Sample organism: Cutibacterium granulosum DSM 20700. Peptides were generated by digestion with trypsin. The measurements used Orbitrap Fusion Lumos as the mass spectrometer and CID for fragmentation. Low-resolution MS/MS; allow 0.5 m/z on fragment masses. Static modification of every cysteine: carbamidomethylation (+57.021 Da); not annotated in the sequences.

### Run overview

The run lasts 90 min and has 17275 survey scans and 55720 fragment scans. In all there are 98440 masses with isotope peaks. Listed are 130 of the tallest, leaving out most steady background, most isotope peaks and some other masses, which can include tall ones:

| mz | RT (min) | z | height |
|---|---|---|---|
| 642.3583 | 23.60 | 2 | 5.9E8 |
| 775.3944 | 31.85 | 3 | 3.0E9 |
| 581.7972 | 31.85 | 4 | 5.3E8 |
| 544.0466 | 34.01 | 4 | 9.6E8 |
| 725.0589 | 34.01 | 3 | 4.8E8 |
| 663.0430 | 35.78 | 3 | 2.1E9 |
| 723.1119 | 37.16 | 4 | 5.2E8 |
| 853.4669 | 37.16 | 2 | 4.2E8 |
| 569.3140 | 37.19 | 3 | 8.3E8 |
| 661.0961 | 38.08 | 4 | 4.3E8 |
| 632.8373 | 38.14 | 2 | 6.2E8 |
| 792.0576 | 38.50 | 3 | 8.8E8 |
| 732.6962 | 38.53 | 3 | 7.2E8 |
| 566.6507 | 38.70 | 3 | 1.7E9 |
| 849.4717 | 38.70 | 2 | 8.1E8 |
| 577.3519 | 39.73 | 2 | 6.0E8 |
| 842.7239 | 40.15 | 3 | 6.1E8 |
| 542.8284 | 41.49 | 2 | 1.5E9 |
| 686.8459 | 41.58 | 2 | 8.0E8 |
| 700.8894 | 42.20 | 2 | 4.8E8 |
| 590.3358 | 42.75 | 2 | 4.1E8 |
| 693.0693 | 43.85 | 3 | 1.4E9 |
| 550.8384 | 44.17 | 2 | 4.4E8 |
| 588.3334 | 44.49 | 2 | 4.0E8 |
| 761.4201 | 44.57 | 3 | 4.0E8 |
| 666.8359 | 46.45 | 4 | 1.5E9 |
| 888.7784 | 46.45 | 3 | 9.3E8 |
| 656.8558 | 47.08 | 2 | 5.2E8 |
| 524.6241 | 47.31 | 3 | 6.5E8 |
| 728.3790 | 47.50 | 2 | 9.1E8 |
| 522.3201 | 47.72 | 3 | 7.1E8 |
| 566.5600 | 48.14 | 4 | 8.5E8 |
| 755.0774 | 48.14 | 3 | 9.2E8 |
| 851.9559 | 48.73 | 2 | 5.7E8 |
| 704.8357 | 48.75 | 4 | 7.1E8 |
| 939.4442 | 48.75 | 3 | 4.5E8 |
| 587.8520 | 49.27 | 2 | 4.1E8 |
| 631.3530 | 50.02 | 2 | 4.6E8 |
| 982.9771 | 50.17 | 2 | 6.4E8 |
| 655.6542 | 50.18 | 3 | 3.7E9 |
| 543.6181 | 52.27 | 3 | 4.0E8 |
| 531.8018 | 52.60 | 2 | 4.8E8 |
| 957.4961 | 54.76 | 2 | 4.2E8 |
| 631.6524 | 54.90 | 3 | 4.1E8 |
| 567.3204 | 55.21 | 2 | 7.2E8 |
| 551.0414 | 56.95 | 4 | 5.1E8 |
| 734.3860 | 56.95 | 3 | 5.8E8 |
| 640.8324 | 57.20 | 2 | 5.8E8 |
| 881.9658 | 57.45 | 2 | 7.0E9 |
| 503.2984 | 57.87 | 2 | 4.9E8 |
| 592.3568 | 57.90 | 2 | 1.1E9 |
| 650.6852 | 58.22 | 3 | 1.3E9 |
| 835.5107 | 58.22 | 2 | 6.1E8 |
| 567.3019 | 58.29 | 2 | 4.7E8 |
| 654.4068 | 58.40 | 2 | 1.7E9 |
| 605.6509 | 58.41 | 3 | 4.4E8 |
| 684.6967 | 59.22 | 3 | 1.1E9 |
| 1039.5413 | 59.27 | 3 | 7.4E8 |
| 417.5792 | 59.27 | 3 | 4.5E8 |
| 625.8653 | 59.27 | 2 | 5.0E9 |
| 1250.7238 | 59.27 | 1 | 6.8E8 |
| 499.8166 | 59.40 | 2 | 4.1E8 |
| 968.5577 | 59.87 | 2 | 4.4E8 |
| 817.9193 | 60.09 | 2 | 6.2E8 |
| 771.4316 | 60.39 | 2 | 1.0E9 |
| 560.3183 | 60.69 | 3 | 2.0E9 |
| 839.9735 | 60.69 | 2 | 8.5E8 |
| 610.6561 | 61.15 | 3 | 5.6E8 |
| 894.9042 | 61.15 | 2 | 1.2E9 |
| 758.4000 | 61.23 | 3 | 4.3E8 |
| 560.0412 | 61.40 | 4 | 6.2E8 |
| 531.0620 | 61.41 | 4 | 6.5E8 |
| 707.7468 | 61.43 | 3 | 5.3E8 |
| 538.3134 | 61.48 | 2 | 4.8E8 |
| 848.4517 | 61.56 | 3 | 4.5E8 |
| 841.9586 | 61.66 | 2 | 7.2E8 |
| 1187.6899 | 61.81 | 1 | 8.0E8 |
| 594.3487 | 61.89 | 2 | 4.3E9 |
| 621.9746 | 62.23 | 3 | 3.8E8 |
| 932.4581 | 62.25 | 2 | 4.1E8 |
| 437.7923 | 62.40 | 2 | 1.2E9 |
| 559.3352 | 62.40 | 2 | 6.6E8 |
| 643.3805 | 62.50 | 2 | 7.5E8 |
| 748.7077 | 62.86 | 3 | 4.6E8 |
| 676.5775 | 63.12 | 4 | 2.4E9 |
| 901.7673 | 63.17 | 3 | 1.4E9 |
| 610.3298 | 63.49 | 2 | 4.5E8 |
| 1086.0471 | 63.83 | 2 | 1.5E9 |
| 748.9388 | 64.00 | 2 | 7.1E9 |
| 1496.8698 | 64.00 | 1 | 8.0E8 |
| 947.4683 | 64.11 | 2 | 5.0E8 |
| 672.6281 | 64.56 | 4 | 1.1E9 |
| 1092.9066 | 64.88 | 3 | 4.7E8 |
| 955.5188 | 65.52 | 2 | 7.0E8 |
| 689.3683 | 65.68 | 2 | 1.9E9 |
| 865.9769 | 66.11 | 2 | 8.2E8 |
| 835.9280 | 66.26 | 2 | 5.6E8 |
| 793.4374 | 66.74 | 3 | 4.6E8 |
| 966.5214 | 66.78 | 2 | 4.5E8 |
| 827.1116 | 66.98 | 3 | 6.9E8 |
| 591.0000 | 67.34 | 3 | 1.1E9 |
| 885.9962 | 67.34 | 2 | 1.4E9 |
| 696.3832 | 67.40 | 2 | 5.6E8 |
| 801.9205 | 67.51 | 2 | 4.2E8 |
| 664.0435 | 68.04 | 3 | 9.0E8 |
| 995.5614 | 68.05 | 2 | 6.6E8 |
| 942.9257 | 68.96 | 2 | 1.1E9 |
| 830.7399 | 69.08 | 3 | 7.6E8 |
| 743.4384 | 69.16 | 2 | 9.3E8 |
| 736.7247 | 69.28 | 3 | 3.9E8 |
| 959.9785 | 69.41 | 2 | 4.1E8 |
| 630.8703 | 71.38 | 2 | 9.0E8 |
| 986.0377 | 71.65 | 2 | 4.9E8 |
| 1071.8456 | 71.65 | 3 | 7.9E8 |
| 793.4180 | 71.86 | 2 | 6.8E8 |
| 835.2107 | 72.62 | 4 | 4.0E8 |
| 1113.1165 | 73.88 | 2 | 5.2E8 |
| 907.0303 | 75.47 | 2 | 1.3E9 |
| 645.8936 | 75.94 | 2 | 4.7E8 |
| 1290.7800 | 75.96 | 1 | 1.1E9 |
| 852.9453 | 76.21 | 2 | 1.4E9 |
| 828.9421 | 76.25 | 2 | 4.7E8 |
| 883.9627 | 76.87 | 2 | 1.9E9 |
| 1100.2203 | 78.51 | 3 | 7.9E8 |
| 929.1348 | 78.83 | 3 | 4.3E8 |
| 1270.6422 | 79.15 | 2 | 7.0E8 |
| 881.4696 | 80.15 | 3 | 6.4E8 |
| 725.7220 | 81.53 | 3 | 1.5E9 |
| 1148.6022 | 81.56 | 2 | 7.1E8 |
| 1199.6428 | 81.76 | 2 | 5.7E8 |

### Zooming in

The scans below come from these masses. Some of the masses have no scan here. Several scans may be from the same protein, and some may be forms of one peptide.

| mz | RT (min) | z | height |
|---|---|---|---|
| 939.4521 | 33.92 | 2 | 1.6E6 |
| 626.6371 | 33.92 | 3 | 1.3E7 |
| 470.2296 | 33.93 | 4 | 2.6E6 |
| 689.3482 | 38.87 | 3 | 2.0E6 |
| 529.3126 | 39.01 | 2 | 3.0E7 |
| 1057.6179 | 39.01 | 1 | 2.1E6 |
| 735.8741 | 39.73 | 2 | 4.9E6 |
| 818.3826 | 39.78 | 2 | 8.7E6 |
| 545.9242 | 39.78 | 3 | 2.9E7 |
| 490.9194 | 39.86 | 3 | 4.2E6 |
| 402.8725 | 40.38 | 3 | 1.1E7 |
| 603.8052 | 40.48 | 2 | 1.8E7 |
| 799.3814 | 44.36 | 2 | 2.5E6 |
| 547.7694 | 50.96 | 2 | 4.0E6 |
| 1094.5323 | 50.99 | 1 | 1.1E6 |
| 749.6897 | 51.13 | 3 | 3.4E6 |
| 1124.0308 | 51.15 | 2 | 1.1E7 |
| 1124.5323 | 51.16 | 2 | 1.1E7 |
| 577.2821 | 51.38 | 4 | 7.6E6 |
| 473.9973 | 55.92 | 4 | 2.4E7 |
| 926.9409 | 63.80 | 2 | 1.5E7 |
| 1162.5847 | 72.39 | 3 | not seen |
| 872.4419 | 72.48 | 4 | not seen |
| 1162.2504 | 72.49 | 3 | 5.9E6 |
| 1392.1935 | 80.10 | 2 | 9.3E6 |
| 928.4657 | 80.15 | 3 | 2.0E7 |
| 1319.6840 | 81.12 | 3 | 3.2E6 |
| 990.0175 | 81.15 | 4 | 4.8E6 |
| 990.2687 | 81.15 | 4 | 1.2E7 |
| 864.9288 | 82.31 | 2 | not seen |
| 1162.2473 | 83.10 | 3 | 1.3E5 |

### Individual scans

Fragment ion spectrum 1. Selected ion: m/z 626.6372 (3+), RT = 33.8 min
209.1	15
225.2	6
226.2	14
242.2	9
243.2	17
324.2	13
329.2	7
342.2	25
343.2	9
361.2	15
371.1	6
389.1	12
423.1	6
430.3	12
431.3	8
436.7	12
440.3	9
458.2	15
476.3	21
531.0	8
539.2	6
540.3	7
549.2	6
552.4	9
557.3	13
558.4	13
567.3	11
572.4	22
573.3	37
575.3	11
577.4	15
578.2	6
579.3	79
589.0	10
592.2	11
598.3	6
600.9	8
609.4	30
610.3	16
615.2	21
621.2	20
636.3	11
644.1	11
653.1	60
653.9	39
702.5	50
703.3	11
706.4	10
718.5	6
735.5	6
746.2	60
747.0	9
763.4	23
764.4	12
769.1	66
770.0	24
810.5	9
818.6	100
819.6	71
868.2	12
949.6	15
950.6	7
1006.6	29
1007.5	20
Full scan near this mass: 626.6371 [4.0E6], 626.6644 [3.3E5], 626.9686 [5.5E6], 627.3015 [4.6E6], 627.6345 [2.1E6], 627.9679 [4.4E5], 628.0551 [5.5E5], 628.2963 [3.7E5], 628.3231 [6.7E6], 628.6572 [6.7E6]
Explained peaks:
329.2 → y3
430.3 → y4
577.4 → y5
706.4 → y6
763.4 → y7
949.6 → y8
1006.6 → y9
769.1 → y13 2+
818.6 → y14 2+
589.0 → y15 3+
243.2 → b2
342.2 → b3
735.5 → b6
436.7 → b7 2+
558.4 → b9 2+
225.2 → b2-H2O
226.2 → b2-NH3
324.2 → b3-H2O
549.2 → b9-H2O 2+
572.4 → b5 or y10 2+
578.2 → y5 isotope
764.4 → y7 isotope
950.6 → y8 isotope
1007.5 → y9 isotope
Candidate: NKVTEYHGWGEFTGPR
P(correct): 99%
Other candidates: none
From: Dihydrolipoyl dehydrogenase (H641_01386, U1GNB4)

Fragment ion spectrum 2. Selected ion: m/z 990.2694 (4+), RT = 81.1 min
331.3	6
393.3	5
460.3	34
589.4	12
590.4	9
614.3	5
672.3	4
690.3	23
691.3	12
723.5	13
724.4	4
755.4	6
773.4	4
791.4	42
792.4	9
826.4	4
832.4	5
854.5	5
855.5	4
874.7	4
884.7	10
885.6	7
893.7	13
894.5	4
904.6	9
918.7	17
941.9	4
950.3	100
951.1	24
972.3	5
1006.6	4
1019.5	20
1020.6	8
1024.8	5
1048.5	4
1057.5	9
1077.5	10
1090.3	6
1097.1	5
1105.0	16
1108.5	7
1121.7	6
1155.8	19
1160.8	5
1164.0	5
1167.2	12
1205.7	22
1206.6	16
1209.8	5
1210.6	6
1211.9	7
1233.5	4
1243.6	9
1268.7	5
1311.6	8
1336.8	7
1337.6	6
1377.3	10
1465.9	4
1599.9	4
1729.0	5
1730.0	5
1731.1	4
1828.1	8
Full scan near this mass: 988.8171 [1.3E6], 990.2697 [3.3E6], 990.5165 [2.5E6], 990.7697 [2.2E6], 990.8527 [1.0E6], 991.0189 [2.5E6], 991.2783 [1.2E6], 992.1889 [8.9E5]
Explained peaks:
331.3 → y3
460.3 → y4
589.4 → y5
690.3 → y6
791.4 → y7
904.6 → y8
1019.5 → y9
1205.7 → y10
1336.8 → y11
950.3 → b18 2+
1048.5 → b20 2+
1105.0 → b21 2+
1155.8 → b22 2+
1311.6 → b25 2+
1377.3 → b26 2+
918.7 → b26 3+
1167.2 → b32 3+
672.3 → y6-H2O
773.4 → y7-H2O
1077.5 → y19-H2O 2+
691.3 → y6 isotope
792.4 → y7 isotope
1020.6 → y9 isotope
1206.6 → y10 isotope
1337.6 → y11 isotope
Candidate: HN[Deamidated]ELLGATIIGHDVSDLIPVLTLAQMWDITTEEVGR
P(correct): 50%
Other candidates: HNELLGATIIGHDVSDLIPVLTLAQMWDITTEEVGR with an M+1 precursor, probability 10%; another sequence or form, probability 40%
Deamidation and a 13C precursor both add about 1 Da.
From: Dihydrolipoyl dehydrogenase (H641_01386, U1GNB4), if the peptide is right

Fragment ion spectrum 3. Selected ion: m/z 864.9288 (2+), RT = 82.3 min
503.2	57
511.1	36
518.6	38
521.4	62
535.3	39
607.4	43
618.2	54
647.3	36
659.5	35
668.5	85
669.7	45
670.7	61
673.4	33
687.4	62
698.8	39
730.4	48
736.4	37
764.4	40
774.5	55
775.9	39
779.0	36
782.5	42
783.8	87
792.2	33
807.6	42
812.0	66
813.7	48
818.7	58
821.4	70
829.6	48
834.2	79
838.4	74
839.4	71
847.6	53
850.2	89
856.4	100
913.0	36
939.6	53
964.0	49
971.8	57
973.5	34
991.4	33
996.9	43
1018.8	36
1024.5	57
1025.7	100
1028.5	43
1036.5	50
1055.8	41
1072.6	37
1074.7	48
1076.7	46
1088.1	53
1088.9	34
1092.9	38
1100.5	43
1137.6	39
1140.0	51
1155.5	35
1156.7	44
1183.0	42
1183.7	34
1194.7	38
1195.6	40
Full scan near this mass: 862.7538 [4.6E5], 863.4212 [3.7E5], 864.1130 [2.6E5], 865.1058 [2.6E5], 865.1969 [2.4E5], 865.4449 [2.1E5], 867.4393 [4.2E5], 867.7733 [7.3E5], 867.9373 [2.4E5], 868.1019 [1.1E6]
Explained peaks:
1024.5 → y10
1137.6 → y11
1194.7 → y12
535.3 → b5
Candidate: QASTFGISGDVTVDFGK
P(correct): 90%
Other candidates: none
From: Dihydrolipoyl dehydrogenase (H641_01386, U1GNB4)

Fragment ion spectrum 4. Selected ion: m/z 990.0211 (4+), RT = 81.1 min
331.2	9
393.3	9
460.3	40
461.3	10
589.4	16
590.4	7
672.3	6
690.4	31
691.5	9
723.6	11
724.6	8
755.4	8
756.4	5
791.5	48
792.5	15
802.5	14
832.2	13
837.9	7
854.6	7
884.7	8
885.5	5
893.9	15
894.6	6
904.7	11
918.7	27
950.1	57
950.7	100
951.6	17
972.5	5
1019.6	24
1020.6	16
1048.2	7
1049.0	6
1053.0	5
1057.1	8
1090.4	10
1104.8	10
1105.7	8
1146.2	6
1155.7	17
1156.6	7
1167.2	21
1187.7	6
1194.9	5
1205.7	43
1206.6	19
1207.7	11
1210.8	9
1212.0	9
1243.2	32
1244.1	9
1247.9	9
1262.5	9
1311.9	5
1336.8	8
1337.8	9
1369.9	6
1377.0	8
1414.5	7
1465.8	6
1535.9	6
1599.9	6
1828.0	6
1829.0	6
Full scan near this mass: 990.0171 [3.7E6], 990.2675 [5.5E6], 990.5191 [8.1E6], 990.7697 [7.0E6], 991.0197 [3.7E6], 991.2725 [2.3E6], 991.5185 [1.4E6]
Explained peaks:
331.2 → y3
460.3 → y4
589.4 → y5
690.4 → y6
791.5 → y7
904.7 → y8
1019.6 → y9
1205.7 → y10
1336.8 → y11
1535.9 → y13
893.9 → b17 2+
950.1 → b18 2+
1048.2 → b20 2+
1104.8 → b21 2+
1212.0 → b23 2+
832.2 → b24 3+
1377.0 → b26 2+
672.3 → y6-H2O
1187.7 → y10-H2O
1146.2 → b22-H2O 2+
461.3 → y4 isotope
691.5 → y6 isotope
792.5 → y7 isotope
1020.6 → y9 isotope
1206.6 → y10 isotope
Candidate: HNELLGATIIGHDVSDLIPVLTLAQMWDITTEEVGR
P(correct): 90%
Other candidates: none
From: Dihydrolipoyl dehydrogenase (H641_01386, U1GNB4)

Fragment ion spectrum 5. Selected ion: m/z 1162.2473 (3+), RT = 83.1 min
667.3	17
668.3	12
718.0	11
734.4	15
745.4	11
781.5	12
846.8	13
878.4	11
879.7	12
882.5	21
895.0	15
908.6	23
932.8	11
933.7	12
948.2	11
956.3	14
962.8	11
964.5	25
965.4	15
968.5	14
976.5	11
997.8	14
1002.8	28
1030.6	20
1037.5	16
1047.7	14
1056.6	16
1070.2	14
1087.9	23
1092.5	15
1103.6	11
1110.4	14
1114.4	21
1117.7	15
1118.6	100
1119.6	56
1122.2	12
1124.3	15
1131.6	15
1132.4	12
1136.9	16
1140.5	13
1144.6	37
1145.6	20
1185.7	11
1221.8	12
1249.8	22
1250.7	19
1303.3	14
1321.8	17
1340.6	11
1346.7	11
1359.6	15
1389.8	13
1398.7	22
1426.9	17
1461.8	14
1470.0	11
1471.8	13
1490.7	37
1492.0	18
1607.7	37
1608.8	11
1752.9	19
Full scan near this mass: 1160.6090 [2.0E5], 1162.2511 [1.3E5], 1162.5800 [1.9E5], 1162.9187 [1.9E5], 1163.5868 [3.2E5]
Explained peaks:
908.6 → y7
1118.6 → y9
1249.8 → y10
1607.7 → y14
1132.4 → y21 2+
667.3 → b6
1321.8 → b13
1461.8 → y12-H2O
1119.6 → y9 isotope
1250.7 → y10 isotope
1608.8 → y14 isotope
Candidate: LMLAHTAEAQGVVAAETIAGAETMPINYDMIPR
P(correct): 60%
Other candidates: another sequence or form, probability 40%
From: Dihydrolipoyl dehydrogenase (H641_01386, U1GNB4), if the peptide is right

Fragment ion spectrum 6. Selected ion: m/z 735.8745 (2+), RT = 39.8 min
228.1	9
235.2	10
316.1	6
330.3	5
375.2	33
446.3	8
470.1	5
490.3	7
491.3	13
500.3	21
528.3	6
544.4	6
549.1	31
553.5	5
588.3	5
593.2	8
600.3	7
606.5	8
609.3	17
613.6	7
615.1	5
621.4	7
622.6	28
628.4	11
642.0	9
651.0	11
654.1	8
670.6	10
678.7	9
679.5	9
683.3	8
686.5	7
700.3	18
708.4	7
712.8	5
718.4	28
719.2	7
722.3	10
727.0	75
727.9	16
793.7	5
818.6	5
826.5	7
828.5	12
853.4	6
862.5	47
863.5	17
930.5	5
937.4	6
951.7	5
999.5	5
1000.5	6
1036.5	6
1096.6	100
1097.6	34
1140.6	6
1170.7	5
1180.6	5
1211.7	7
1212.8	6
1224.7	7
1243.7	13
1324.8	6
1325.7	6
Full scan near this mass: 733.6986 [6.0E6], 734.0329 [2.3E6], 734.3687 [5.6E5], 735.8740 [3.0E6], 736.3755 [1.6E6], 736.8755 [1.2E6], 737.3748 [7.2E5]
Explained peaks:
862.5 → y8
999.5 → y9
500.3 → y9 2+
1096.6 → y10
549.1 → y10 2+
1243.7 → y11
622.6 → y11 2+
228.1 → b2
375.2 → b3
609.3 → b5
1140.6 → b10
1211.7 → b11
491.3 → y9-H2O 2+
727.0 → p-H2O 2+
863.5 → y8 isotope
1097.6 → y10 isotope
1212.8 → b11 isotope
Candidate: NIFPHPSMSEAIK
P(correct): 99%
Other candidates: none
From: Dihydrolipoyl dehydrogenase (H641_01386, U1GNB4)

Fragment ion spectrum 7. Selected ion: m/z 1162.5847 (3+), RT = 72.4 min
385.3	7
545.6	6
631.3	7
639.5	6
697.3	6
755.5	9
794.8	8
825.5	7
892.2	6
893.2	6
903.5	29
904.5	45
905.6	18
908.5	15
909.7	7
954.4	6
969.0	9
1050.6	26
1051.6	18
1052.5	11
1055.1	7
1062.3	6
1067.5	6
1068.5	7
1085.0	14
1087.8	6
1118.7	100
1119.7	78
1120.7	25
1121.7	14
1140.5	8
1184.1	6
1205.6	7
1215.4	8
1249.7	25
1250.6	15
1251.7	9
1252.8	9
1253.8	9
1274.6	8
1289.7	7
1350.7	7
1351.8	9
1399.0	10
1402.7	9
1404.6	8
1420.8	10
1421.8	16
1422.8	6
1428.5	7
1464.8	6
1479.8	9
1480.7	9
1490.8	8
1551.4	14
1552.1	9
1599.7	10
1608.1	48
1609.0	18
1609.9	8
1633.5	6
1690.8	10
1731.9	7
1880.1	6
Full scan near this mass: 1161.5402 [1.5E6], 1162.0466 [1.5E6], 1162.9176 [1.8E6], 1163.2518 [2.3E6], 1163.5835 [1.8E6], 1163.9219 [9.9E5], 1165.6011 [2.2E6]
Explained peaks:
385.3 → y3
631.3 → y5
908.5 → y7
1118.7 → y9
1249.7 → y10
1350.7 → y11
1479.8 → y12
1274.6 → y24 2+
1067.5 → b10
1464.8 → b15
904.5 → b18 2+
969.0 → b20 2+
1068.5 → b22 2+
1289.7 → b26 2+
1428.5 → b28 2+
1551.4 → b30 2+
1050.6 → b10-NH3
1205.6 → b12-H2O
639.5 → a6
1608.1 → b31 2+ or y14
909.7 → y7 isotope
1051.6 → b10-NH3 isotope
1119.7 → y9 isotope
1250.6 → y10 isotope
1480.7 → y12 isotope
Candidate: LMLAHTAEAQ[Deamidated]GVVAAETIAGAETMPINYDMIPR
P(correct): 75%
Other candidates: another sequence or form, probability 25%
From: Dihydrolipoyl dehydrogenase (H641_01386, U1GNB4), if the peptide is right

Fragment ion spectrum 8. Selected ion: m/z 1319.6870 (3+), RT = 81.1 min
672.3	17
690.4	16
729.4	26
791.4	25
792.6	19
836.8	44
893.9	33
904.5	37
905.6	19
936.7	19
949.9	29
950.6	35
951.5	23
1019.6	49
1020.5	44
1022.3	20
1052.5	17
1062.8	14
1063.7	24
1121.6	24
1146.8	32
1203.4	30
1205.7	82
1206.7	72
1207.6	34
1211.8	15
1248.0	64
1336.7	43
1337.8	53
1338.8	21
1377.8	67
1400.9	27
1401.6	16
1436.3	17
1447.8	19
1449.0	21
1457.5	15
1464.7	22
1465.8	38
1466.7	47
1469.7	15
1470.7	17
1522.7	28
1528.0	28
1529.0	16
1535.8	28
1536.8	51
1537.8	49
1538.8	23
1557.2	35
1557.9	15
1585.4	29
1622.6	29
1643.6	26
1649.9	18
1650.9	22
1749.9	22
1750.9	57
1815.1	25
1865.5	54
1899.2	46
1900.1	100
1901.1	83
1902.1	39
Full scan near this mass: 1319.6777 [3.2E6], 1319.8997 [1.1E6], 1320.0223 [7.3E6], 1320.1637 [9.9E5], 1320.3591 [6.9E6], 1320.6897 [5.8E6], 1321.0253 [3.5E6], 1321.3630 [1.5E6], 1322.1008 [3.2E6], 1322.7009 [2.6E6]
The same neutral mass as scan 4, at another charge and at about the same time. Shared peaks include that scan's b23 2+, y6, y7, y8, y9, y10, y11 and y13.
Explained peaks:
690.4 → y6
791.4 → y7
904.5 → y8
1019.6 → y9
1205.7 → y10
1336.7 → y11
1464.7 → y12
1535.8 → y13
1749.9 → y15
1062.8 → b10
1470.7 → b14
1557.9 → b15
893.9 → b17 2+
1899.2 → b18
1211.8 → b23 2+
1469.7 → b27 2+
1447.8 → y12-NH3 or y26 2+
905.6 → y8 isotope
1206.7 → y10 isotope
Candidate: HNELLGATIIGHDVSDLIPVLTLAQMWDITTEEVGR
P(correct): 90%
Other candidates: none
From: Dihydrolipoyl dehydrogenase (H641_01386, U1GNB4)

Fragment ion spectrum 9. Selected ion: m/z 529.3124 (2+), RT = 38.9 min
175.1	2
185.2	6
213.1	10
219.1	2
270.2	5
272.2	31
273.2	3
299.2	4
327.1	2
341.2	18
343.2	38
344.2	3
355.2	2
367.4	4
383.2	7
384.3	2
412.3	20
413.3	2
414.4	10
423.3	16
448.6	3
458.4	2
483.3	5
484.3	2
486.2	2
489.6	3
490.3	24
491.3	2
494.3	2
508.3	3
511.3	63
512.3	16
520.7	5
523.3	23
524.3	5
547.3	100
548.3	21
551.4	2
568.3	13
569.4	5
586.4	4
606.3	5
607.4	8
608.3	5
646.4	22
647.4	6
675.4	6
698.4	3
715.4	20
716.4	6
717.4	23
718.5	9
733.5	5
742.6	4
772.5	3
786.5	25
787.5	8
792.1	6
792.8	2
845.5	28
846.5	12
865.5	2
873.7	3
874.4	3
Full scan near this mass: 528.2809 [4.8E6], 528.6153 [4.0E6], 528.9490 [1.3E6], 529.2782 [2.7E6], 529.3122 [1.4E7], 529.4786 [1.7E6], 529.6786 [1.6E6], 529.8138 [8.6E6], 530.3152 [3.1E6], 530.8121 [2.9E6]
Explained peaks:
175.1 → y1
272.2 → y2
343.2 → y3
490.3 → y4
547.3 → y5
646.4 → y6
717.4 → y7
845.5 → y8
423.3 → y8 2+
213.1 → b2
341.2 → b3
412.3 → b4
511.3 → b5
568.3 → b6
715.4 → b7
786.5 → b8
494.3 → b5-NH3
551.4 → b6-NH3
698.4 → b7-NH3
865.5 → b9-H2O
185.2 → a2
483.3 → a5
413.3 → b4 isotope
491.3 → y4 isotope
512.3 → b5 isotope
548.3 → y5 isotope
569.4 → b6 isotope
647.4 → y6 isotope
716.4 → b7 isotope
718.5 → y7 isotope
787.5 → b8 isotope
846.5 → y8 isotope
Candidate: VLQAVGFAPR
P(correct): 99%
Other candidates: none
From: Dihydrolipoyl dehydrogenase (H641_01386, U1GNB4)

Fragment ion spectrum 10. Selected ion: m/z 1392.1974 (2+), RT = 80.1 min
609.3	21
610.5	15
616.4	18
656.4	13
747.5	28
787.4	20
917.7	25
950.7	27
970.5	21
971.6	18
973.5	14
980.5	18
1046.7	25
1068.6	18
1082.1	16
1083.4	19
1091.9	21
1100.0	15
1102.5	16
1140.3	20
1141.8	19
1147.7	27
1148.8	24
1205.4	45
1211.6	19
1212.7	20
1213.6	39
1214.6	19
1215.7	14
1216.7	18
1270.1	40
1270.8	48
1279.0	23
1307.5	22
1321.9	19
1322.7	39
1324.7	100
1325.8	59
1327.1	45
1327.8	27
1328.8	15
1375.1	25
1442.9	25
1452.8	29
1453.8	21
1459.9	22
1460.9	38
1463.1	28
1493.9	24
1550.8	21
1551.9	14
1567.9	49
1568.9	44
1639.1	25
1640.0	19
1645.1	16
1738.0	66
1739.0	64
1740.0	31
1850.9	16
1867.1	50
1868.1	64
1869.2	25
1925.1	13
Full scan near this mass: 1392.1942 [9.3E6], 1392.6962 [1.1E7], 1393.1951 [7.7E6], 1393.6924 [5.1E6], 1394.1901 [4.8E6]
Relative to scan 6, this peptide measures about 1312.65 Da heavier. Recurring here: that scan's b5 and b11. Moved by the same mass, divided by the ion's charge: scan 6's y10 2+ to 1205.4 (y23 2+ here), y11 2+ to 1279.0 (y24 2+ here).
Explained peaks:
747.5 → y7
917.7 → y9
1046.7 → y10
1216.7 → y12
1459.9 → y14
1205.4 → y23 2+
1279.0 → y24 2+
609.3 → b5
1211.6 → b11
1324.7 → b12
1452.8 → b13
1567.9 → b14
1738.0 → b16
1867.1 → b17
1083.4 → b21 2+
1550.8 → b14-NH3
1147.7 → b22 2+ or y22-H2O 2+
1325.8 → b12 isotope
1453.8 → b13 isotope
1551.9 → b14-NH3 isotope
1568.9 → b14 isotope
1739.0 → b16 isotope
1868.1 → b17 isotope
Candidate: NIFPHPSMSEAIKDAVEGIAGEMINI
P(correct): 99%
Other candidates: none
From: Dihydrolipoyl dehydrogenase (H641_01386, U1GNB4)

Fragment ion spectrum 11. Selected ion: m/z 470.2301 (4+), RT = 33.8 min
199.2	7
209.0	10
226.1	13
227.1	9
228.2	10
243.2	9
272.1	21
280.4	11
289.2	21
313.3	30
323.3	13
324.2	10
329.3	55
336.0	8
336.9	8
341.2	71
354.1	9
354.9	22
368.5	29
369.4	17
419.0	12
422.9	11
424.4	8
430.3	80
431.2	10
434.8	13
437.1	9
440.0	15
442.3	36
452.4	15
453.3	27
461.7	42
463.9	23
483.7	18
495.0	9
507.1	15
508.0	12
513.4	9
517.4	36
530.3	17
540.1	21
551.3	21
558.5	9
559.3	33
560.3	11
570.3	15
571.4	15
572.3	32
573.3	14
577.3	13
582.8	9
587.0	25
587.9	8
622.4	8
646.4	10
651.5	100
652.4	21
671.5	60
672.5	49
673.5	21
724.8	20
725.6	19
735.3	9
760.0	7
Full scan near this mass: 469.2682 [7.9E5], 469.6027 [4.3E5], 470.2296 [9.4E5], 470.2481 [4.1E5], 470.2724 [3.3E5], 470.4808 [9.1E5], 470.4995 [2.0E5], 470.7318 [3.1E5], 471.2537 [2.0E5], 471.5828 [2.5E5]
Same neutral mass as scan 1, in a different charge state and at about the same time. Recurring here: that scan's b2, b6, b9 2+, y3, y4 and y5.
Explained peaks:
272.1 → y2
329.3 → y3
430.3 → y4
577.3 → y5
243.2 → b2
735.3 → b6
558.5 → b9 2+
587.0 → b10 2+
651.5 → b11 2+
724.8 → b12 2+
517.4 → b13 3+
760.0 → y13-H2O 2+
572.3 → b5 or y10 2+
431.2 → y4 isotope
Candidate: NKVTEYHGWGEFTGPR
P(correct): 99%
Other candidates: none
From: Dihydrolipoyl dehydrogenase (H641_01386, U1GNB4)

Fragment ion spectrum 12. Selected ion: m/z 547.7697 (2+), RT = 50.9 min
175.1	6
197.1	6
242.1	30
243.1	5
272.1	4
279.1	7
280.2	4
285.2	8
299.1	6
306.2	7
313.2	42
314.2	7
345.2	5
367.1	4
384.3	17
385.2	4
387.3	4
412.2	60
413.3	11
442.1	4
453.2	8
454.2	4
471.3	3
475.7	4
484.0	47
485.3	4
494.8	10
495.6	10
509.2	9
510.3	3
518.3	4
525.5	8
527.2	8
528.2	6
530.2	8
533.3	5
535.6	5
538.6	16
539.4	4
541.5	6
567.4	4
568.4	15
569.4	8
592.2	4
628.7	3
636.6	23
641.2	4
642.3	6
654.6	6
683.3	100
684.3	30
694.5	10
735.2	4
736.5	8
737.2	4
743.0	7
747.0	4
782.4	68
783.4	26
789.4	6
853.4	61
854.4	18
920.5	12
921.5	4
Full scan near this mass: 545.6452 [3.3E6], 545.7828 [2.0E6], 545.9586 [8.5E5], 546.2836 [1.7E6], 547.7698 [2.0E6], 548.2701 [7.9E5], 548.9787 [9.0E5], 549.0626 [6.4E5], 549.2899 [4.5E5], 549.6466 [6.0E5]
Explained peaks:
175.1 → y1
306.2 → y2
453.2 → y3
568.4 → y4
683.3 → y5
782.4 → y6
853.4 → y7
484.0 → y8 2+
242.1 → b3
313.2 → b4
412.2 → b5
527.2 → b6
642.3 → b7
789.4 → b8
920.5 → b9
509.2 → b6-H2O
285.2 → a4
384.3 → a5
538.6 → p-H2O 2+
413.3 → b5 isotope
510.3 → b6-H2O isotope
684.3 → y5 isotope
783.4 → y6 isotope
854.4 → y7 isotope
921.5 → b9 isotope
Candidate: GAIAVDDFMR
P(correct): 99%
Other candidates: none
From: Dihydrolipoyl dehydrogenase (H641_01386, U1GNB4)

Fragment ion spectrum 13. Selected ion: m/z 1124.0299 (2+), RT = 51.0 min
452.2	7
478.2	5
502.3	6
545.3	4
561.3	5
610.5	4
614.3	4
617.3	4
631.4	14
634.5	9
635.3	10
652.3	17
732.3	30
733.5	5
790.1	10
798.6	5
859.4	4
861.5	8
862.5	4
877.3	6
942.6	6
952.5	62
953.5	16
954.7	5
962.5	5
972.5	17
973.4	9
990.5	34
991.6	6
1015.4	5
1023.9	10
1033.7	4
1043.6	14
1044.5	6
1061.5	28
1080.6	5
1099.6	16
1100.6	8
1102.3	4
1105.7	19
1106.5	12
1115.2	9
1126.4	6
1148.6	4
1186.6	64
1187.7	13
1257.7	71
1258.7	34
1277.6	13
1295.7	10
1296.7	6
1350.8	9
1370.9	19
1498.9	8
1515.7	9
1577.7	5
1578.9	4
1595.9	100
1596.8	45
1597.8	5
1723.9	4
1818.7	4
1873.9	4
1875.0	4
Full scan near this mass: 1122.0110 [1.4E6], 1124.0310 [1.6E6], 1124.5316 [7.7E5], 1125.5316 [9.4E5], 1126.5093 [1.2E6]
Explained peaks:
502.3 → y4
631.4 → y5
952.5 → y8
1099.6 → y9
1186.6 → y10
1257.7 → y11
1370.9 → y12
1498.9 → y13
1595.9 → y14
798.6 → y14 2+
1723.9 → y15
942.6 → y16 2+
1023.9 → y17 2+
652.3 → b5
990.5 → b8
1061.5 → b9
1148.6 → b10
1295.7 → b11
1515.7 → b13
1873.9 → b16
614.3 → y5-NH3
1577.7 → y14-H2O
635.3 → b5-NH3
859.4 → b7-H2O
972.5 → b8-H2O
1043.6 → b9-H2O
1277.6 → b11-H2O
962.5 → a8
732.3 → b6-NH3 or y6
1115.2 → p-H2O 2+
953.5 → y8 isotope
973.4 → b8-H2O isotope
991.6 → b8 isotope
1100.6 → y9 isotope
1187.7 → y10 isotope
1258.7 → y11 isotope
1296.7 → b11 isotope
1596.8 → y14 isotope
1875.0 → b16 isotope
Candidate: VTYCQPQIASFGYTEQQAR
P(correct): 99%
Other candidates: none
From: Dihydrolipoyl dehydrogenase (H641_01386, U1GNB4)

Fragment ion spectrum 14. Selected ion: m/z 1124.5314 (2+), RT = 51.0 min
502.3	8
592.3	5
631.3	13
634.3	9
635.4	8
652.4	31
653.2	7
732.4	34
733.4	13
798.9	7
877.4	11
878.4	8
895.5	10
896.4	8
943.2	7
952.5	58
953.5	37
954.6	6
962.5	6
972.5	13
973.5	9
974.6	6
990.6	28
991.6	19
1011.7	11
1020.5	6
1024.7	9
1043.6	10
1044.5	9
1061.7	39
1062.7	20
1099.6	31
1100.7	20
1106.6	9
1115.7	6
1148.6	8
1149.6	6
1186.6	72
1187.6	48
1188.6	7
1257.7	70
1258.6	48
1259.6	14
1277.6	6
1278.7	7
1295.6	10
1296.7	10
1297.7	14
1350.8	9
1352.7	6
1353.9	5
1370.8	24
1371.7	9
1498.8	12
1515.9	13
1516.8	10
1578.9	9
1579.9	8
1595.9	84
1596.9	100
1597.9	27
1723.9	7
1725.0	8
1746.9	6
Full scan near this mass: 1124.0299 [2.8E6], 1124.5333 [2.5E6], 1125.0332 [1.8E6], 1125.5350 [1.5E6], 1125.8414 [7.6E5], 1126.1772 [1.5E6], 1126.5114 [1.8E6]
Explained peaks:
502.3 → y4
631.3 → y5
732.4 → y6
895.5 → y7
952.5 → y8
1099.6 → y9
1186.6 → y10
1257.7 → y11
1370.8 → y12
1498.8 → y13
1595.9 → y14
1723.9 → y15
652.4 → b5
877.4 → b7
990.6 → b8
1061.7 → b9
1148.6 → b10
1295.6 → b11
1352.7 → b12
1515.9 → b13
1578.9 → y14-NH3
634.3 → b5-H2O
972.5 → b8-H2O
1043.6 → b9-H2O
1277.6 → b11-H2O
1278.7 → b11-NH3
962.5 → a8
653.2 → b5 isotope
733.4 → y6 isotope
953.5 → y8 isotope
991.6 → b8 isotope
1062.7 → b9 isotope
1100.7 → y9 isotope
1149.6 → b10 isotope
1187.6 → y10 isotope
1258.6 → y11 isotope
1296.7 → b11 isotope
1371.7 → y12 isotope
1516.8 → b13 isotope
1579.9 → y14-NH3 isotope
1596.9 → y14 isotope
1725.0 → y15 isotope
Candidate: VTYCQPQIASFGYTEQQAR with an M+1 precursor
P(correct): 99%
Other candidates: none
From: Dihydrolipoyl dehydrogenase (H641_01386, U1GNB4)

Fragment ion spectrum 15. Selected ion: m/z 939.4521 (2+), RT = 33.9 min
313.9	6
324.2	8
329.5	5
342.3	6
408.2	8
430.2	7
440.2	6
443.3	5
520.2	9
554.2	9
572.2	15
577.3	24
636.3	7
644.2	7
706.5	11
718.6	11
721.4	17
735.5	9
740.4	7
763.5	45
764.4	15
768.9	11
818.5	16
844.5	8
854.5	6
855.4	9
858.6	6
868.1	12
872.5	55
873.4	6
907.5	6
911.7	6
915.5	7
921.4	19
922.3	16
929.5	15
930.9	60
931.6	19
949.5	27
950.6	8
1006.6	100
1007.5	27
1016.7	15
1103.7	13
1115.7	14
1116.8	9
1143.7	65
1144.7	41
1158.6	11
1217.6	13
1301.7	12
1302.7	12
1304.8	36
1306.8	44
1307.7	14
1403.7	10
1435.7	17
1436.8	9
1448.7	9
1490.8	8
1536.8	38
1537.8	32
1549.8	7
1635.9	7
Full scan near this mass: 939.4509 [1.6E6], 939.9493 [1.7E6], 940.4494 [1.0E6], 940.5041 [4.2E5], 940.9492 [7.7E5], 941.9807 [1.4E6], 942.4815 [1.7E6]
Same neutral mass as scan 1, at another charge and at about the same time. Recurring here: scan 1's y4, y5, y6, y7, y8, y9, y13 2+ and y14 2+.
Explained peaks:
329.5 → y3
430.2 → y4
577.3 → y5
706.5 → y6
763.5 → y7
949.5 → y8
1006.6 → y9
1143.7 → y10
1306.8 → y11
1435.7 → y12
1536.8 → y13
768.9 → y13 2+
1635.9 → y14
818.5 → y14 2+
342.3 → b3
443.3 → b4
735.5 → b6
872.5 → b7
929.5 → b8
1115.7 → b9
1301.7 → b11
1448.7 → b12
1549.8 → b13
324.2 → b3-H2O
554.2 → b5-H2O
854.5 → b7-H2O
855.4 → b7-NH3
911.7 → b8-H2O
844.5 → a7
572.2 → b5 or y10 2+
718.6 → y12 2+ or b6-NH3
930.9 → p-H2O 2+
764.4 → y7 isotope
873.4 → b7 isotope
950.6 → y8 isotope
1007.5 → y9 isotope
1116.8 → b9 isotope
1144.7 → y10 isotope
1302.7 → b11 isotope
1307.7 → y11 isotope
1436.8 → y12 isotope
1537.8 → y13 isotope
Candidate: NKVTEYHGWGEFTGPR
P(correct): 99%
Other candidates: none
From: Dihydrolipoyl dehydrogenase (H641_01386, U1GNB4)

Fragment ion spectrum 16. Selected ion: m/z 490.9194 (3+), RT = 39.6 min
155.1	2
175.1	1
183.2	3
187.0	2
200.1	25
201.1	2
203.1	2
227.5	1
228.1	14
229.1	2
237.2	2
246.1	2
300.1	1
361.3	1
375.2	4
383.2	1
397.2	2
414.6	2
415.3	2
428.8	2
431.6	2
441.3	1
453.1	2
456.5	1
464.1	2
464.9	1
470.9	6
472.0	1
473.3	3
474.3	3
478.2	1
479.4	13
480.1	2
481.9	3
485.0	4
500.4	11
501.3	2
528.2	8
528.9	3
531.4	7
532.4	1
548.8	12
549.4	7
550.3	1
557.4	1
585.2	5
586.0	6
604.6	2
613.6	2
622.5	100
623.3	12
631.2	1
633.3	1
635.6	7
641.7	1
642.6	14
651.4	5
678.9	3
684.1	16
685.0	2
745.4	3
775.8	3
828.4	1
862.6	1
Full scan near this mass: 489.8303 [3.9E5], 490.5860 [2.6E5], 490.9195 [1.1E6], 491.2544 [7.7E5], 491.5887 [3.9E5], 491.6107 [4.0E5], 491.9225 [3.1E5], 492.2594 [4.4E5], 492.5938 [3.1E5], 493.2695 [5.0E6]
Same neutral mass as scan 6, at another charge and at about the same time. Recurring here: scan 6's b2, b3, y9 2+, y10 2+ and y11 2+.
Explained peaks:
500.4 → y9 2+
548.8 → y10 2+
622.5 → y11 2+
678.9 → y12 2+
228.1 → b2
375.2 → b3
200.1 → a2
Candidate: NIFPHPSMSEAIK
P(correct): 99%
Other candidates: none
From: Dihydrolipoyl dehydrogenase (H641_01386, U1GNB4)

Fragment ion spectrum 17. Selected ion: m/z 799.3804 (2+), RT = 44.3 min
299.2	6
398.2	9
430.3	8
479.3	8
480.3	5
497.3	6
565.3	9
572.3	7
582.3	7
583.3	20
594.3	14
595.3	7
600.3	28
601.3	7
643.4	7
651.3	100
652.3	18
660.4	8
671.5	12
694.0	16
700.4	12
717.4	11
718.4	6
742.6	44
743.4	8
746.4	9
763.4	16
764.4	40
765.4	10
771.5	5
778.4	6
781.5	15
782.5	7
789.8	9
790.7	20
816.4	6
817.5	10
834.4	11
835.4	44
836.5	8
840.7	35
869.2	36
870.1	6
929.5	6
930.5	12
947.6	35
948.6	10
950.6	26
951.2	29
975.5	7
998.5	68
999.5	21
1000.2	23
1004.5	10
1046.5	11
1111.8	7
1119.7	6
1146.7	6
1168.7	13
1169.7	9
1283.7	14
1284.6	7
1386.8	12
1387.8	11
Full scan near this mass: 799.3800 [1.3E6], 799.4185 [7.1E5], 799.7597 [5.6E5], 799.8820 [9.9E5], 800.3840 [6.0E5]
Explained peaks:
479.3 → y4
594.3 → y5
651.3 → y6
764.4 → y7
835.4 → y8
998.5 → y9
1168.7 → y11
1283.7 → y12
430.3 → b4
600.3 → b6
763.4 → b7
834.4 → b8
947.6 → b9
1004.5 → b10
1119.7 → b11
582.3 → b6-H2O
583.3 → b6-NH3
816.4 → b8-H2O
929.5 → b9-H2O
930.5 → b9-NH3
572.3 → a6
746.4 → b7-NH3 or y7-H2O
817.5 → b8-NH3 or y8-H2O
790.7 → p-H2O 2+
595.3 → y5 isotope
601.3 → b6 isotope
652.3 → y6 isotope
765.4 → y7 isotope
836.5 → y8 isotope
948.6 → b9 isotope
999.5 → y9 isotope
1169.7 → y11 isotope
1284.6 → y12 isotope
Candidate: TNVDGIYAIGDCTAK
P(correct): 99%
Other candidates: none
From: Dihydrolipoyl dehydrogenase (H641_01386, U1GNB4)

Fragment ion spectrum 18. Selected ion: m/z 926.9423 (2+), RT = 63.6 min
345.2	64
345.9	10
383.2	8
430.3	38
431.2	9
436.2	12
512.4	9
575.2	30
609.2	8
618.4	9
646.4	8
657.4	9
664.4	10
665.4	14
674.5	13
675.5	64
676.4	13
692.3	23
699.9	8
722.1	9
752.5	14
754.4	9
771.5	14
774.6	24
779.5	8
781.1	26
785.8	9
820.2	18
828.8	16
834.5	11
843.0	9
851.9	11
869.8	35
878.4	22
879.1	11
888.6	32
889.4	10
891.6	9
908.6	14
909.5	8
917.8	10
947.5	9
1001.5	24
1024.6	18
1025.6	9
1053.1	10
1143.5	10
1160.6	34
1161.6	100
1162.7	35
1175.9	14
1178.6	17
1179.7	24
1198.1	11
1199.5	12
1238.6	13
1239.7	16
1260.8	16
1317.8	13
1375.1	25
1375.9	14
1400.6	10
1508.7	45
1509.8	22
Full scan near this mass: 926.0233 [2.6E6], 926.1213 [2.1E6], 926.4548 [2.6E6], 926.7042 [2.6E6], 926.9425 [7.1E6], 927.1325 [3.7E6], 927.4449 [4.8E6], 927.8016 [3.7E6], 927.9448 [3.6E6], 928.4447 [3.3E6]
Explained peaks:
345.2 → y3
618.4 → y5
675.5 → y6
774.6 → y7
888.6 → y8
1001.5 → y9
1161.6 → y10
1260.8 → y11
1317.8 → y12
781.1 → y14 2+
692.3 → b6
1178.6 → b10
1508.7 → b13
657.4 → y6-H2O
575.2 → b5-H2O
947.5 → b8-H2O
1160.6 → b10-H2O
664.4 → a6
676.4 → y6 isotope
889.4 → y8 isotope
1162.7 → y10 isotope
1509.8 → b13 isotope
Candidate: EYWGGVCLNVGCIPTK
P(correct): 99%
Other candidates: none
From: Dihydrolipoyl dehydrogenase (H641_01386, U1GNB4)

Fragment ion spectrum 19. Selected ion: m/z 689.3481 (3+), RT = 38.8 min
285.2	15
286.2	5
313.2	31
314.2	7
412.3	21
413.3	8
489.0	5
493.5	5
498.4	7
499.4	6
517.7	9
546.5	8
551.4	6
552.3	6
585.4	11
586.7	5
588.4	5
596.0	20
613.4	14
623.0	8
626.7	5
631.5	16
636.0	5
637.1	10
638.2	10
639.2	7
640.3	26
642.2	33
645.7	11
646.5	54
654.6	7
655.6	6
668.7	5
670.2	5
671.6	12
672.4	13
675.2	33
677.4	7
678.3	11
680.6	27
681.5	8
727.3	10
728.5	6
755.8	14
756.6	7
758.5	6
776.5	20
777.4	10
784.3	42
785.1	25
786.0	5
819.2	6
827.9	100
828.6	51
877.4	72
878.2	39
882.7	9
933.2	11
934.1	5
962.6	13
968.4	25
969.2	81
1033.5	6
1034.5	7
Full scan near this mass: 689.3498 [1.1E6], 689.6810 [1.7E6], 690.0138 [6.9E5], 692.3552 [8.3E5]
Explained peaks:
819.2 → y8
675.2 → y13 2+
776.5 → y15 2+
968.4 → y19 2+
645.7 → y19 3+
646.5 → b6
623.0 → y12-H2O 2+
498.4 → b5-NH3
517.7 → b10 2+ or y10 2+
Candidate: MGVKVMASTKVDAINDSGDK
P(correct): 40%
Other candidates: another sequence or form, probability 60%
From: Dihydrolipoyl dehydrogenase (H641_01386, U1GNB4), if the peptide is right

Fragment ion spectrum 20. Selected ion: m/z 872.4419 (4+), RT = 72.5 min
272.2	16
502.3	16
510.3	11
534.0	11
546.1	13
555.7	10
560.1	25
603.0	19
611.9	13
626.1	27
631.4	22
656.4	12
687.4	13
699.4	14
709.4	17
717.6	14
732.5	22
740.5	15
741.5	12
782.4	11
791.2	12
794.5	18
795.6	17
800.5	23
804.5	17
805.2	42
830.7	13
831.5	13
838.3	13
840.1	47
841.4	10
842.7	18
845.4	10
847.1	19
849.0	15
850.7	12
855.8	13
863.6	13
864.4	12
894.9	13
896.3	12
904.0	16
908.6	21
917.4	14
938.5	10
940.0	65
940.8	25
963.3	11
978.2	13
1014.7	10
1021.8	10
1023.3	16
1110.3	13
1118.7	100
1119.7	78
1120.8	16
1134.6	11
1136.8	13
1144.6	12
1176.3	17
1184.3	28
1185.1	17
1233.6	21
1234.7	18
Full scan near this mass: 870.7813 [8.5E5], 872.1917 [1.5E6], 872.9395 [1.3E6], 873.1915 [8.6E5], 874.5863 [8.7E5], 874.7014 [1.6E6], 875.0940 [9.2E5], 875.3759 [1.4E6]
Explained peaks:
272.2 → y2
631.4 → y5
794.5 → y6
908.6 → y7
1021.8 → y8
1118.7 → y9
560.1 → y9 2+
840.1 → y15 2+
534.0 → b10 2+
611.9 → b12 2+
732.5 → b15 2+
904.0 → b18 2+
940.0 → b19 2+
1184.3 → b24 2+
1119.7 → y9 isotope
Candidate: LMLAHTAEAQGVVAAETIAGAETMPINYDMIPR with an M+2 precursor
P(correct): 90%
Other candidates: none
From: Dihydrolipoyl dehydrogenase (H641_01386, U1GNB4)

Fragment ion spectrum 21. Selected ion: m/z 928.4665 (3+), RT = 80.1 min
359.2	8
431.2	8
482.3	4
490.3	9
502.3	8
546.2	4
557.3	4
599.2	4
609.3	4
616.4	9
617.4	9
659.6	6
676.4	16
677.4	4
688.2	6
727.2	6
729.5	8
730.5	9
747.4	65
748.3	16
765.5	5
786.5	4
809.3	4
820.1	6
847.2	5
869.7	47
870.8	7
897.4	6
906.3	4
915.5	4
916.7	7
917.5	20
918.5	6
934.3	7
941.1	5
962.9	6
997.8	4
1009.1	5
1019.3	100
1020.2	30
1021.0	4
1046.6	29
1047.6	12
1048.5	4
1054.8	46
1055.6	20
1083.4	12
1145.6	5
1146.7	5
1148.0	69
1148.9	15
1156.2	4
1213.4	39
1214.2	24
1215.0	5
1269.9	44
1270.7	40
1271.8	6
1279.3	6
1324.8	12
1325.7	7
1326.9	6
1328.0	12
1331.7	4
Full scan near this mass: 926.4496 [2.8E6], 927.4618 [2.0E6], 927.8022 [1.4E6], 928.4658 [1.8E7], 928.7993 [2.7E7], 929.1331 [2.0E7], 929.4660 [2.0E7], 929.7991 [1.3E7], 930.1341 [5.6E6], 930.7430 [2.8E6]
Same neutral mass as scan 10, in a different charge state and at about the same time. Recurring here: scan 10's b5, b12, b21 2+, y7, y9 and y10.
Explained peaks:
359.2 → y3
490.3 → y4
676.4 → y6
747.4 → y7
917.5 → y9
1046.6 → y10
1145.6 → y11
1331.7 → y13
730.5 → y14 2+
609.3 → b5
1324.8 → b12
820.1 → b15 2+
869.7 → b16 2+
1019.3 → b19 2+
1054.8 → b20 2+
1083.4 → b21 2+
1148.0 → b22 2+
1213.4 → b23 2+
1269.9 → b24 2+
677.4 → y6 isotope
748.3 → y7 isotope
918.5 → y9 isotope
1047.6 → y10 isotope
1325.7 → b12 isotope
Candidate: NIFPHPSMSEAIKDAVEGIAGEMINI
P(correct): 99%
Other candidates: none
From: Dihydrolipoyl dehydrogenase (H641_01386, U1GNB4)

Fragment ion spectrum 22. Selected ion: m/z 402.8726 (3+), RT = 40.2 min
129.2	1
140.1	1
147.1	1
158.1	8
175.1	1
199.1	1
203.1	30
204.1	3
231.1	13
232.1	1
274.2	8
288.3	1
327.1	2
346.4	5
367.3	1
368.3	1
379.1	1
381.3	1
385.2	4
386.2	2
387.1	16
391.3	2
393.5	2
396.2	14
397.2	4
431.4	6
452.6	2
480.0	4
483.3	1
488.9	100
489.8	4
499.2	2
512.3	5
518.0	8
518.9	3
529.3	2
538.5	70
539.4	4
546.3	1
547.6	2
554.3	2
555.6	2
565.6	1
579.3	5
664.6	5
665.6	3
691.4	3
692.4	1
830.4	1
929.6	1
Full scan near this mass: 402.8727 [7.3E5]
Explained peaks:
554.3 → y4
691.4 → y5
431.4 → y7 2+
488.9 → y8 2+
538.5 → y9 2+
231.1 → b2
385.2 → b4-H2O
499.2 → b5-NH3
203.1 → a2
692.4 → y5 isotope
Candidate: MVN[Deamidated]GIHYLMK
P(correct): 95%
Other candidates: none
From: Dihydrolipoyl dehydrogenase (H641_01386, U1GNB4)

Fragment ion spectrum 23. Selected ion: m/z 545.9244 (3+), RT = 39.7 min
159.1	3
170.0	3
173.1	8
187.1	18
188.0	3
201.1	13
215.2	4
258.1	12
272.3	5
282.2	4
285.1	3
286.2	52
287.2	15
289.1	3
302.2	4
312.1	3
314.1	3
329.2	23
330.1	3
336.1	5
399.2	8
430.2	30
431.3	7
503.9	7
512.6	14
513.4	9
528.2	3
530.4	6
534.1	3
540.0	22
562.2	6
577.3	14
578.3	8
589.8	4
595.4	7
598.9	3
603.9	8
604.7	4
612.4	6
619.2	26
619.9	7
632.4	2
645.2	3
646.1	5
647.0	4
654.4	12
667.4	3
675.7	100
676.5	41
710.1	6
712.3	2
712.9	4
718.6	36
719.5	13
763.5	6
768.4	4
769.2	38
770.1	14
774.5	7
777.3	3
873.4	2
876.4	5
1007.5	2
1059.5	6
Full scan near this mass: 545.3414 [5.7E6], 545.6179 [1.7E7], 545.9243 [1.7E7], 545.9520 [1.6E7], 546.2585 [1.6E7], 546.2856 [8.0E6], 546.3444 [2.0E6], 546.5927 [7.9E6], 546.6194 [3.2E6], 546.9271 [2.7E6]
Compared with scan 15, the neutral mass is about 242.14 Da lighter. Shared peaks include scan 15's y3, y4, y5, y7 and y13 2+. Moved by the same mass: scan 15's b4 to 201.1 (b2 here), b9 to 873.4 (b7 here), b11 to 1059.5 (b9 here).
Explained peaks:
272.3 → y2
329.2 → y3
430.2 → y4
577.3 → y5
763.5 → y7
503.9 → y9 2+
718.6 → y12 2+
769.2 → y13 2+
201.1 → b2
873.4 → b7
1059.5 → b9
530.4 → b9 2+
603.9 → b10 2+
612.4 → b5-H2O
173.1 → a2
302.2 → a3
540.0 → p-H2O 3+
159.1 → imm. W
431.3 → y4 isotope
Candidate: VTEYHGWGEFTGPR
P(correct): 99%
Other candidates: none
From: Dihydrolipoyl dehydrogenase (H641_01386, U1GNB4)

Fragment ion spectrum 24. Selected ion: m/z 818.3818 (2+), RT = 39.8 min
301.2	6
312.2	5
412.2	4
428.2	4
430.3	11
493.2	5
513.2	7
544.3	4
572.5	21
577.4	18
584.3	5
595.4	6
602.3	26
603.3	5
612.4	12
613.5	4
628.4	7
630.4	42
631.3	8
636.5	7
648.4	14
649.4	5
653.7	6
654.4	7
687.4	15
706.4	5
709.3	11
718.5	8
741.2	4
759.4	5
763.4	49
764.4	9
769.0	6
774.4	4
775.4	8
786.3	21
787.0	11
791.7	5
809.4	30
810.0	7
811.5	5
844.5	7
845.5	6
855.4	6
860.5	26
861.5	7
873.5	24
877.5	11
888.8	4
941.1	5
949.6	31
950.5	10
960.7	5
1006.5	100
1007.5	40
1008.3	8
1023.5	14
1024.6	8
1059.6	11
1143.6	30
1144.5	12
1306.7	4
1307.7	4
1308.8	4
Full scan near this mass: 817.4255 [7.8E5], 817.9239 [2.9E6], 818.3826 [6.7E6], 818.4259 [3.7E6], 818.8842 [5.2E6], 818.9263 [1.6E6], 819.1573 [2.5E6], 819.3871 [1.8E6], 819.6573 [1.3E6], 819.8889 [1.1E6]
The same neutral mass as scan 23, at another charge and at about the same time. Recurring here: that scan's b7, b9, y4, y5, y7, y12 2+ and y13 2+.
Explained peaks:
430.3 → y4
577.4 → y5
706.4 → y6
763.4 → y7
949.6 → y8
1006.5 → y9
1143.6 → y10
572.5 → y10 2+
1306.7 → y11
718.5 → y12 2+
769.0 → y13 2+
493.2 → b4
630.4 → b5
687.4 → b6
873.5 → b7
1059.6 → b9
1307.7 → b11
412.2 → y4-H2O
612.4 → b5-H2O
855.4 → b7-H2O
602.3 → a5
809.4 → p-H2O 2+
613.5 → b5-H2O isotope
631.3 → b5 isotope
764.4 → y7 isotope
950.5 → y8 isotope
1007.5 → y9 isotope
1144.5 → y10 isotope
1308.8 → b11 isotope
Candidate: VTEYHGWGEFTGPR
P(correct): 99%
Other candidates: none
From: Dihydrolipoyl dehydrogenase (H641_01386, U1GNB4)

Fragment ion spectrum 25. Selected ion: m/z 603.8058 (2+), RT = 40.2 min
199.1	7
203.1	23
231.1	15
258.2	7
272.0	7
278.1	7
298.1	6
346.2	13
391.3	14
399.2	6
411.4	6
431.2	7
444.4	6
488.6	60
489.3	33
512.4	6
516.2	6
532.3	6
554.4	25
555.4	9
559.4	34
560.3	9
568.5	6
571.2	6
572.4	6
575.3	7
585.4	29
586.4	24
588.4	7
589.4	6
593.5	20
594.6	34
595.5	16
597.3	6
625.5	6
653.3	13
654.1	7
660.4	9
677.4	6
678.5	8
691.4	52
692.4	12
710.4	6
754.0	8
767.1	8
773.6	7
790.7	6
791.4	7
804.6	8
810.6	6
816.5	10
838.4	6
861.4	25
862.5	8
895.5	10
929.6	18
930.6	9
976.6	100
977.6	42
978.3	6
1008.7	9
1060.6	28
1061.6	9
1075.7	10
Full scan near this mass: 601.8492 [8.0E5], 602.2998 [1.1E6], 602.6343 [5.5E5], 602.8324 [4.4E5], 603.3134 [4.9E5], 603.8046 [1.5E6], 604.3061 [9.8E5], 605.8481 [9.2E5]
Same neutral mass as scan 22, at another charge and at about the same time. Recurring here: that scan's b2, y4, y5 and y8 2+.
Explained peaks:
278.1 → y2
391.3 → y3
554.4 → y4
691.4 → y5
804.6 → y6
861.4 → y7
976.6 → y8
488.6 → y8 2+
1075.7 → y9
231.1 → b2
346.2 → b3
516.2 → b5
653.3 → b6
816.5 → b7
929.6 → b8
1060.6 → b9
203.1 → a2
625.5 → a6
594.6 → p-H2O 2+
555.4 → y4 isotope
654.1 → b6 isotope
692.4 → y5 isotope
862.5 → y7 isotope
930.6 → b8 isotope
977.6 → y8 isotope
1061.6 → b9 isotope
Candidate: MVN[Deamidated]GIHYLMK
P(correct): 99%
Other candidates: none
From: Dihydrolipoyl dehydrogenase (H641_01386, U1GNB4)

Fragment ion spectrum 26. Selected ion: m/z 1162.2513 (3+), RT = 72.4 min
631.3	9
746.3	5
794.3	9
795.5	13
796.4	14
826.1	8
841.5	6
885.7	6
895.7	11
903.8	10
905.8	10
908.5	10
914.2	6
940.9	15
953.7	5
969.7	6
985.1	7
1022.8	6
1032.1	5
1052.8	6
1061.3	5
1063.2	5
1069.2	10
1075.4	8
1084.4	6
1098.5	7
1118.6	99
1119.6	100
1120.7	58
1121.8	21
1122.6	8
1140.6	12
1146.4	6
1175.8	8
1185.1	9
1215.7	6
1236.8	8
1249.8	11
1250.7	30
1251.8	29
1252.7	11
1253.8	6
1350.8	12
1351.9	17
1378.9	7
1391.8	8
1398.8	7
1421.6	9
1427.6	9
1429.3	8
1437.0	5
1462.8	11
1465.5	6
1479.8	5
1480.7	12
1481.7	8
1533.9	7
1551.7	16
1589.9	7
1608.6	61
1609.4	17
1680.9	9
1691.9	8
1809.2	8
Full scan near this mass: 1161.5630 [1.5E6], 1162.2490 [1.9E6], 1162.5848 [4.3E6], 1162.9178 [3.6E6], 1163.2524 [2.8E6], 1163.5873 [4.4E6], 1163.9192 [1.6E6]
Explained peaks:
631.3 → y5
794.3 → y6
908.5 → y7
1118.6 → y9
1249.8 → y10
1350.8 → y11
1479.8 → y12
1427.6 → b28 2+
1462.8 → y12-NH3
1533.9 → y13-NH3
1589.9 → y14-H2O
Candidate: LMLAHTAEAQGVVAAETIAGAETMPINYDMIPR
P(correct): 90%
Other candidates: none
From: Dihydrolipoyl dehydrogenase (H641_01386, U1GNB4)

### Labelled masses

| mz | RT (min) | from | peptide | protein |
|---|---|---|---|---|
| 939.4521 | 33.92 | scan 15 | NKVTEYHGWGEFTGPR | Dihydrolipoyl dehydrogenase (U1GNB4) |
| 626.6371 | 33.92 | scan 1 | NKVTEYHGWGEFTGPR | Dihydrolipoyl dehydrogenase (U1GNB4) |
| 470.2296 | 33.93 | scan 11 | NKVTEYHGWGEFTGPR | Dihydrolipoyl dehydrogenase (U1GNB4) |
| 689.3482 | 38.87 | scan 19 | MGVKVMASTKVDAINDSGDK (only a guess) | Dihydrolipoyl dehydrogenase (U1GNB4), if the peptide is right |
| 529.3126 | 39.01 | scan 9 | VLQAVGFAPR | Dihydrolipoyl dehydrogenase (U1GNB4) |
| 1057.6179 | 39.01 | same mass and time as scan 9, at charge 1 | VLQAVGFAPR | Dihydrolipoyl dehydrogenase (U1GNB4) |
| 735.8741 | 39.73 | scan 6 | NIFPHPSMSEAIK | Dihydrolipoyl dehydrogenase (U1GNB4) |
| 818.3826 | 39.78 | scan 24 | VTEYHGWGEFTGPR | Dihydrolipoyl dehydrogenase (U1GNB4) |
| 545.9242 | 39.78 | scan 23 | VTEYHGWGEFTGPR | Dihydrolipoyl dehydrogenase (U1GNB4) |
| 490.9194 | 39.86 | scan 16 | NIFPHPSMSEAIK | Dihydrolipoyl dehydrogenase (U1GNB4) |
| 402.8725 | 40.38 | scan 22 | MVN[Deamidated]GIHYLMK | Dihydrolipoyl dehydrogenase (U1GNB4) |
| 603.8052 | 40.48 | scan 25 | MVN[Deamidated]GIHYLMK | Dihydrolipoyl dehydrogenase (U1GNB4) |
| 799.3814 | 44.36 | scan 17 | TNVDGIYAIGDCTAK | Dihydrolipoyl dehydrogenase (U1GNB4) |
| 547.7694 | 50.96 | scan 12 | GAIAVDDFMR | Dihydrolipoyl dehydrogenase (U1GNB4) |
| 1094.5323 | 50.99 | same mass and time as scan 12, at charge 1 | GAIAVDDFMR | Dihydrolipoyl dehydrogenase (U1GNB4) |
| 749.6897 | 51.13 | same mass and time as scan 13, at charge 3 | VTYCQPQIASFGYTEQQAR | Dihydrolipoyl dehydrogenase (U1GNB4) |
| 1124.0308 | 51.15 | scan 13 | VTYCQPQIASFGYTEQQAR | Dihydrolipoyl dehydrogenase (U1GNB4) |
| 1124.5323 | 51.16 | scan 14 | VTYCQPQIASFGYTEQQAR with an M+1 precursor | Dihydrolipoyl dehydrogenase (U1GNB4) |
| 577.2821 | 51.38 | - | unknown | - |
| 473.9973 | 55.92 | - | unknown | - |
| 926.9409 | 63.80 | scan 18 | EYWGGVCLNVGCIPTK | Dihydrolipoyl dehydrogenase (U1GNB4) |
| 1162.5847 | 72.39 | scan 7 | LMLAHTAEAQ[Deamidated]GVVAAETIAGAETMPINYDMIPR (uncertain) | Dihydrolipoyl dehydrogenase (U1GNB4), if the peptide is right |
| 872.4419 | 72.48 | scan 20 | LMLAHTAEAQGVVAAETIAGAETMPINYDMIPR with an M+2 precursor | Dihydrolipoyl dehydrogenase (U1GNB4) |
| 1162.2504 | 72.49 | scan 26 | LMLAHTAEAQGVVAAETIAGAETMPINYDMIPR | Dihydrolipoyl dehydrogenase (U1GNB4) |
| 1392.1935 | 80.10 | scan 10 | NIFPHPSMSEAIKDAVEGIAGEMINI | Dihydrolipoyl dehydrogenase (U1GNB4) |
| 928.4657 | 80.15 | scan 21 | NIFPHPSMSEAIKDAVEGIAGEMINI | Dihydrolipoyl dehydrogenase (U1GNB4) |
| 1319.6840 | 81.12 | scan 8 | HNELLGATIIGHDVSDLIPVLTLAQMWDITTEEVGR | Dihydrolipoyl dehydrogenase (U1GNB4) |
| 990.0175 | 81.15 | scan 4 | HNELLGATIIGHDVSDLIPVLTLAQMWDITTEEVGR | Dihydrolipoyl dehydrogenase (U1GNB4) |
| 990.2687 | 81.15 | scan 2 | HN[Deamidated]ELLGATIIGHDVSDLIPVLTLAQMWDITTEEVGR (uncertain) | Dihydrolipoyl dehydrogenase (U1GNB4), if the peptide is right |
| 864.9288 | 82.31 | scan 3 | QASTFGISGDVTVDFGK | Dihydrolipoyl dehydrogenase (U1GNB4) |
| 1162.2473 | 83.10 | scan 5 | LMLAHTAEAQGVVAAETIAGAETMPINYDMIPR (uncertain) | Dihydrolipoyl dehydrogenase (U1GNB4), if the peptide is right |

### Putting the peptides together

- Scans 1, 3, 4, 6, 8, 9, 10, 11, 12, 13, 14, 15, 16, 17, 18, 20, 21, 22, 23, 24, 25 and 26: 13 peptides of Dihydrolipoyl dehydrogenase (H641_01386, U1GNB4). These scans cover residues 36-51, 66-82, 94-103, 105-120, 267-276, 293-369 and 406-467 of its 467 residues. Scans 2, 5, 7 and 19 may belong here too.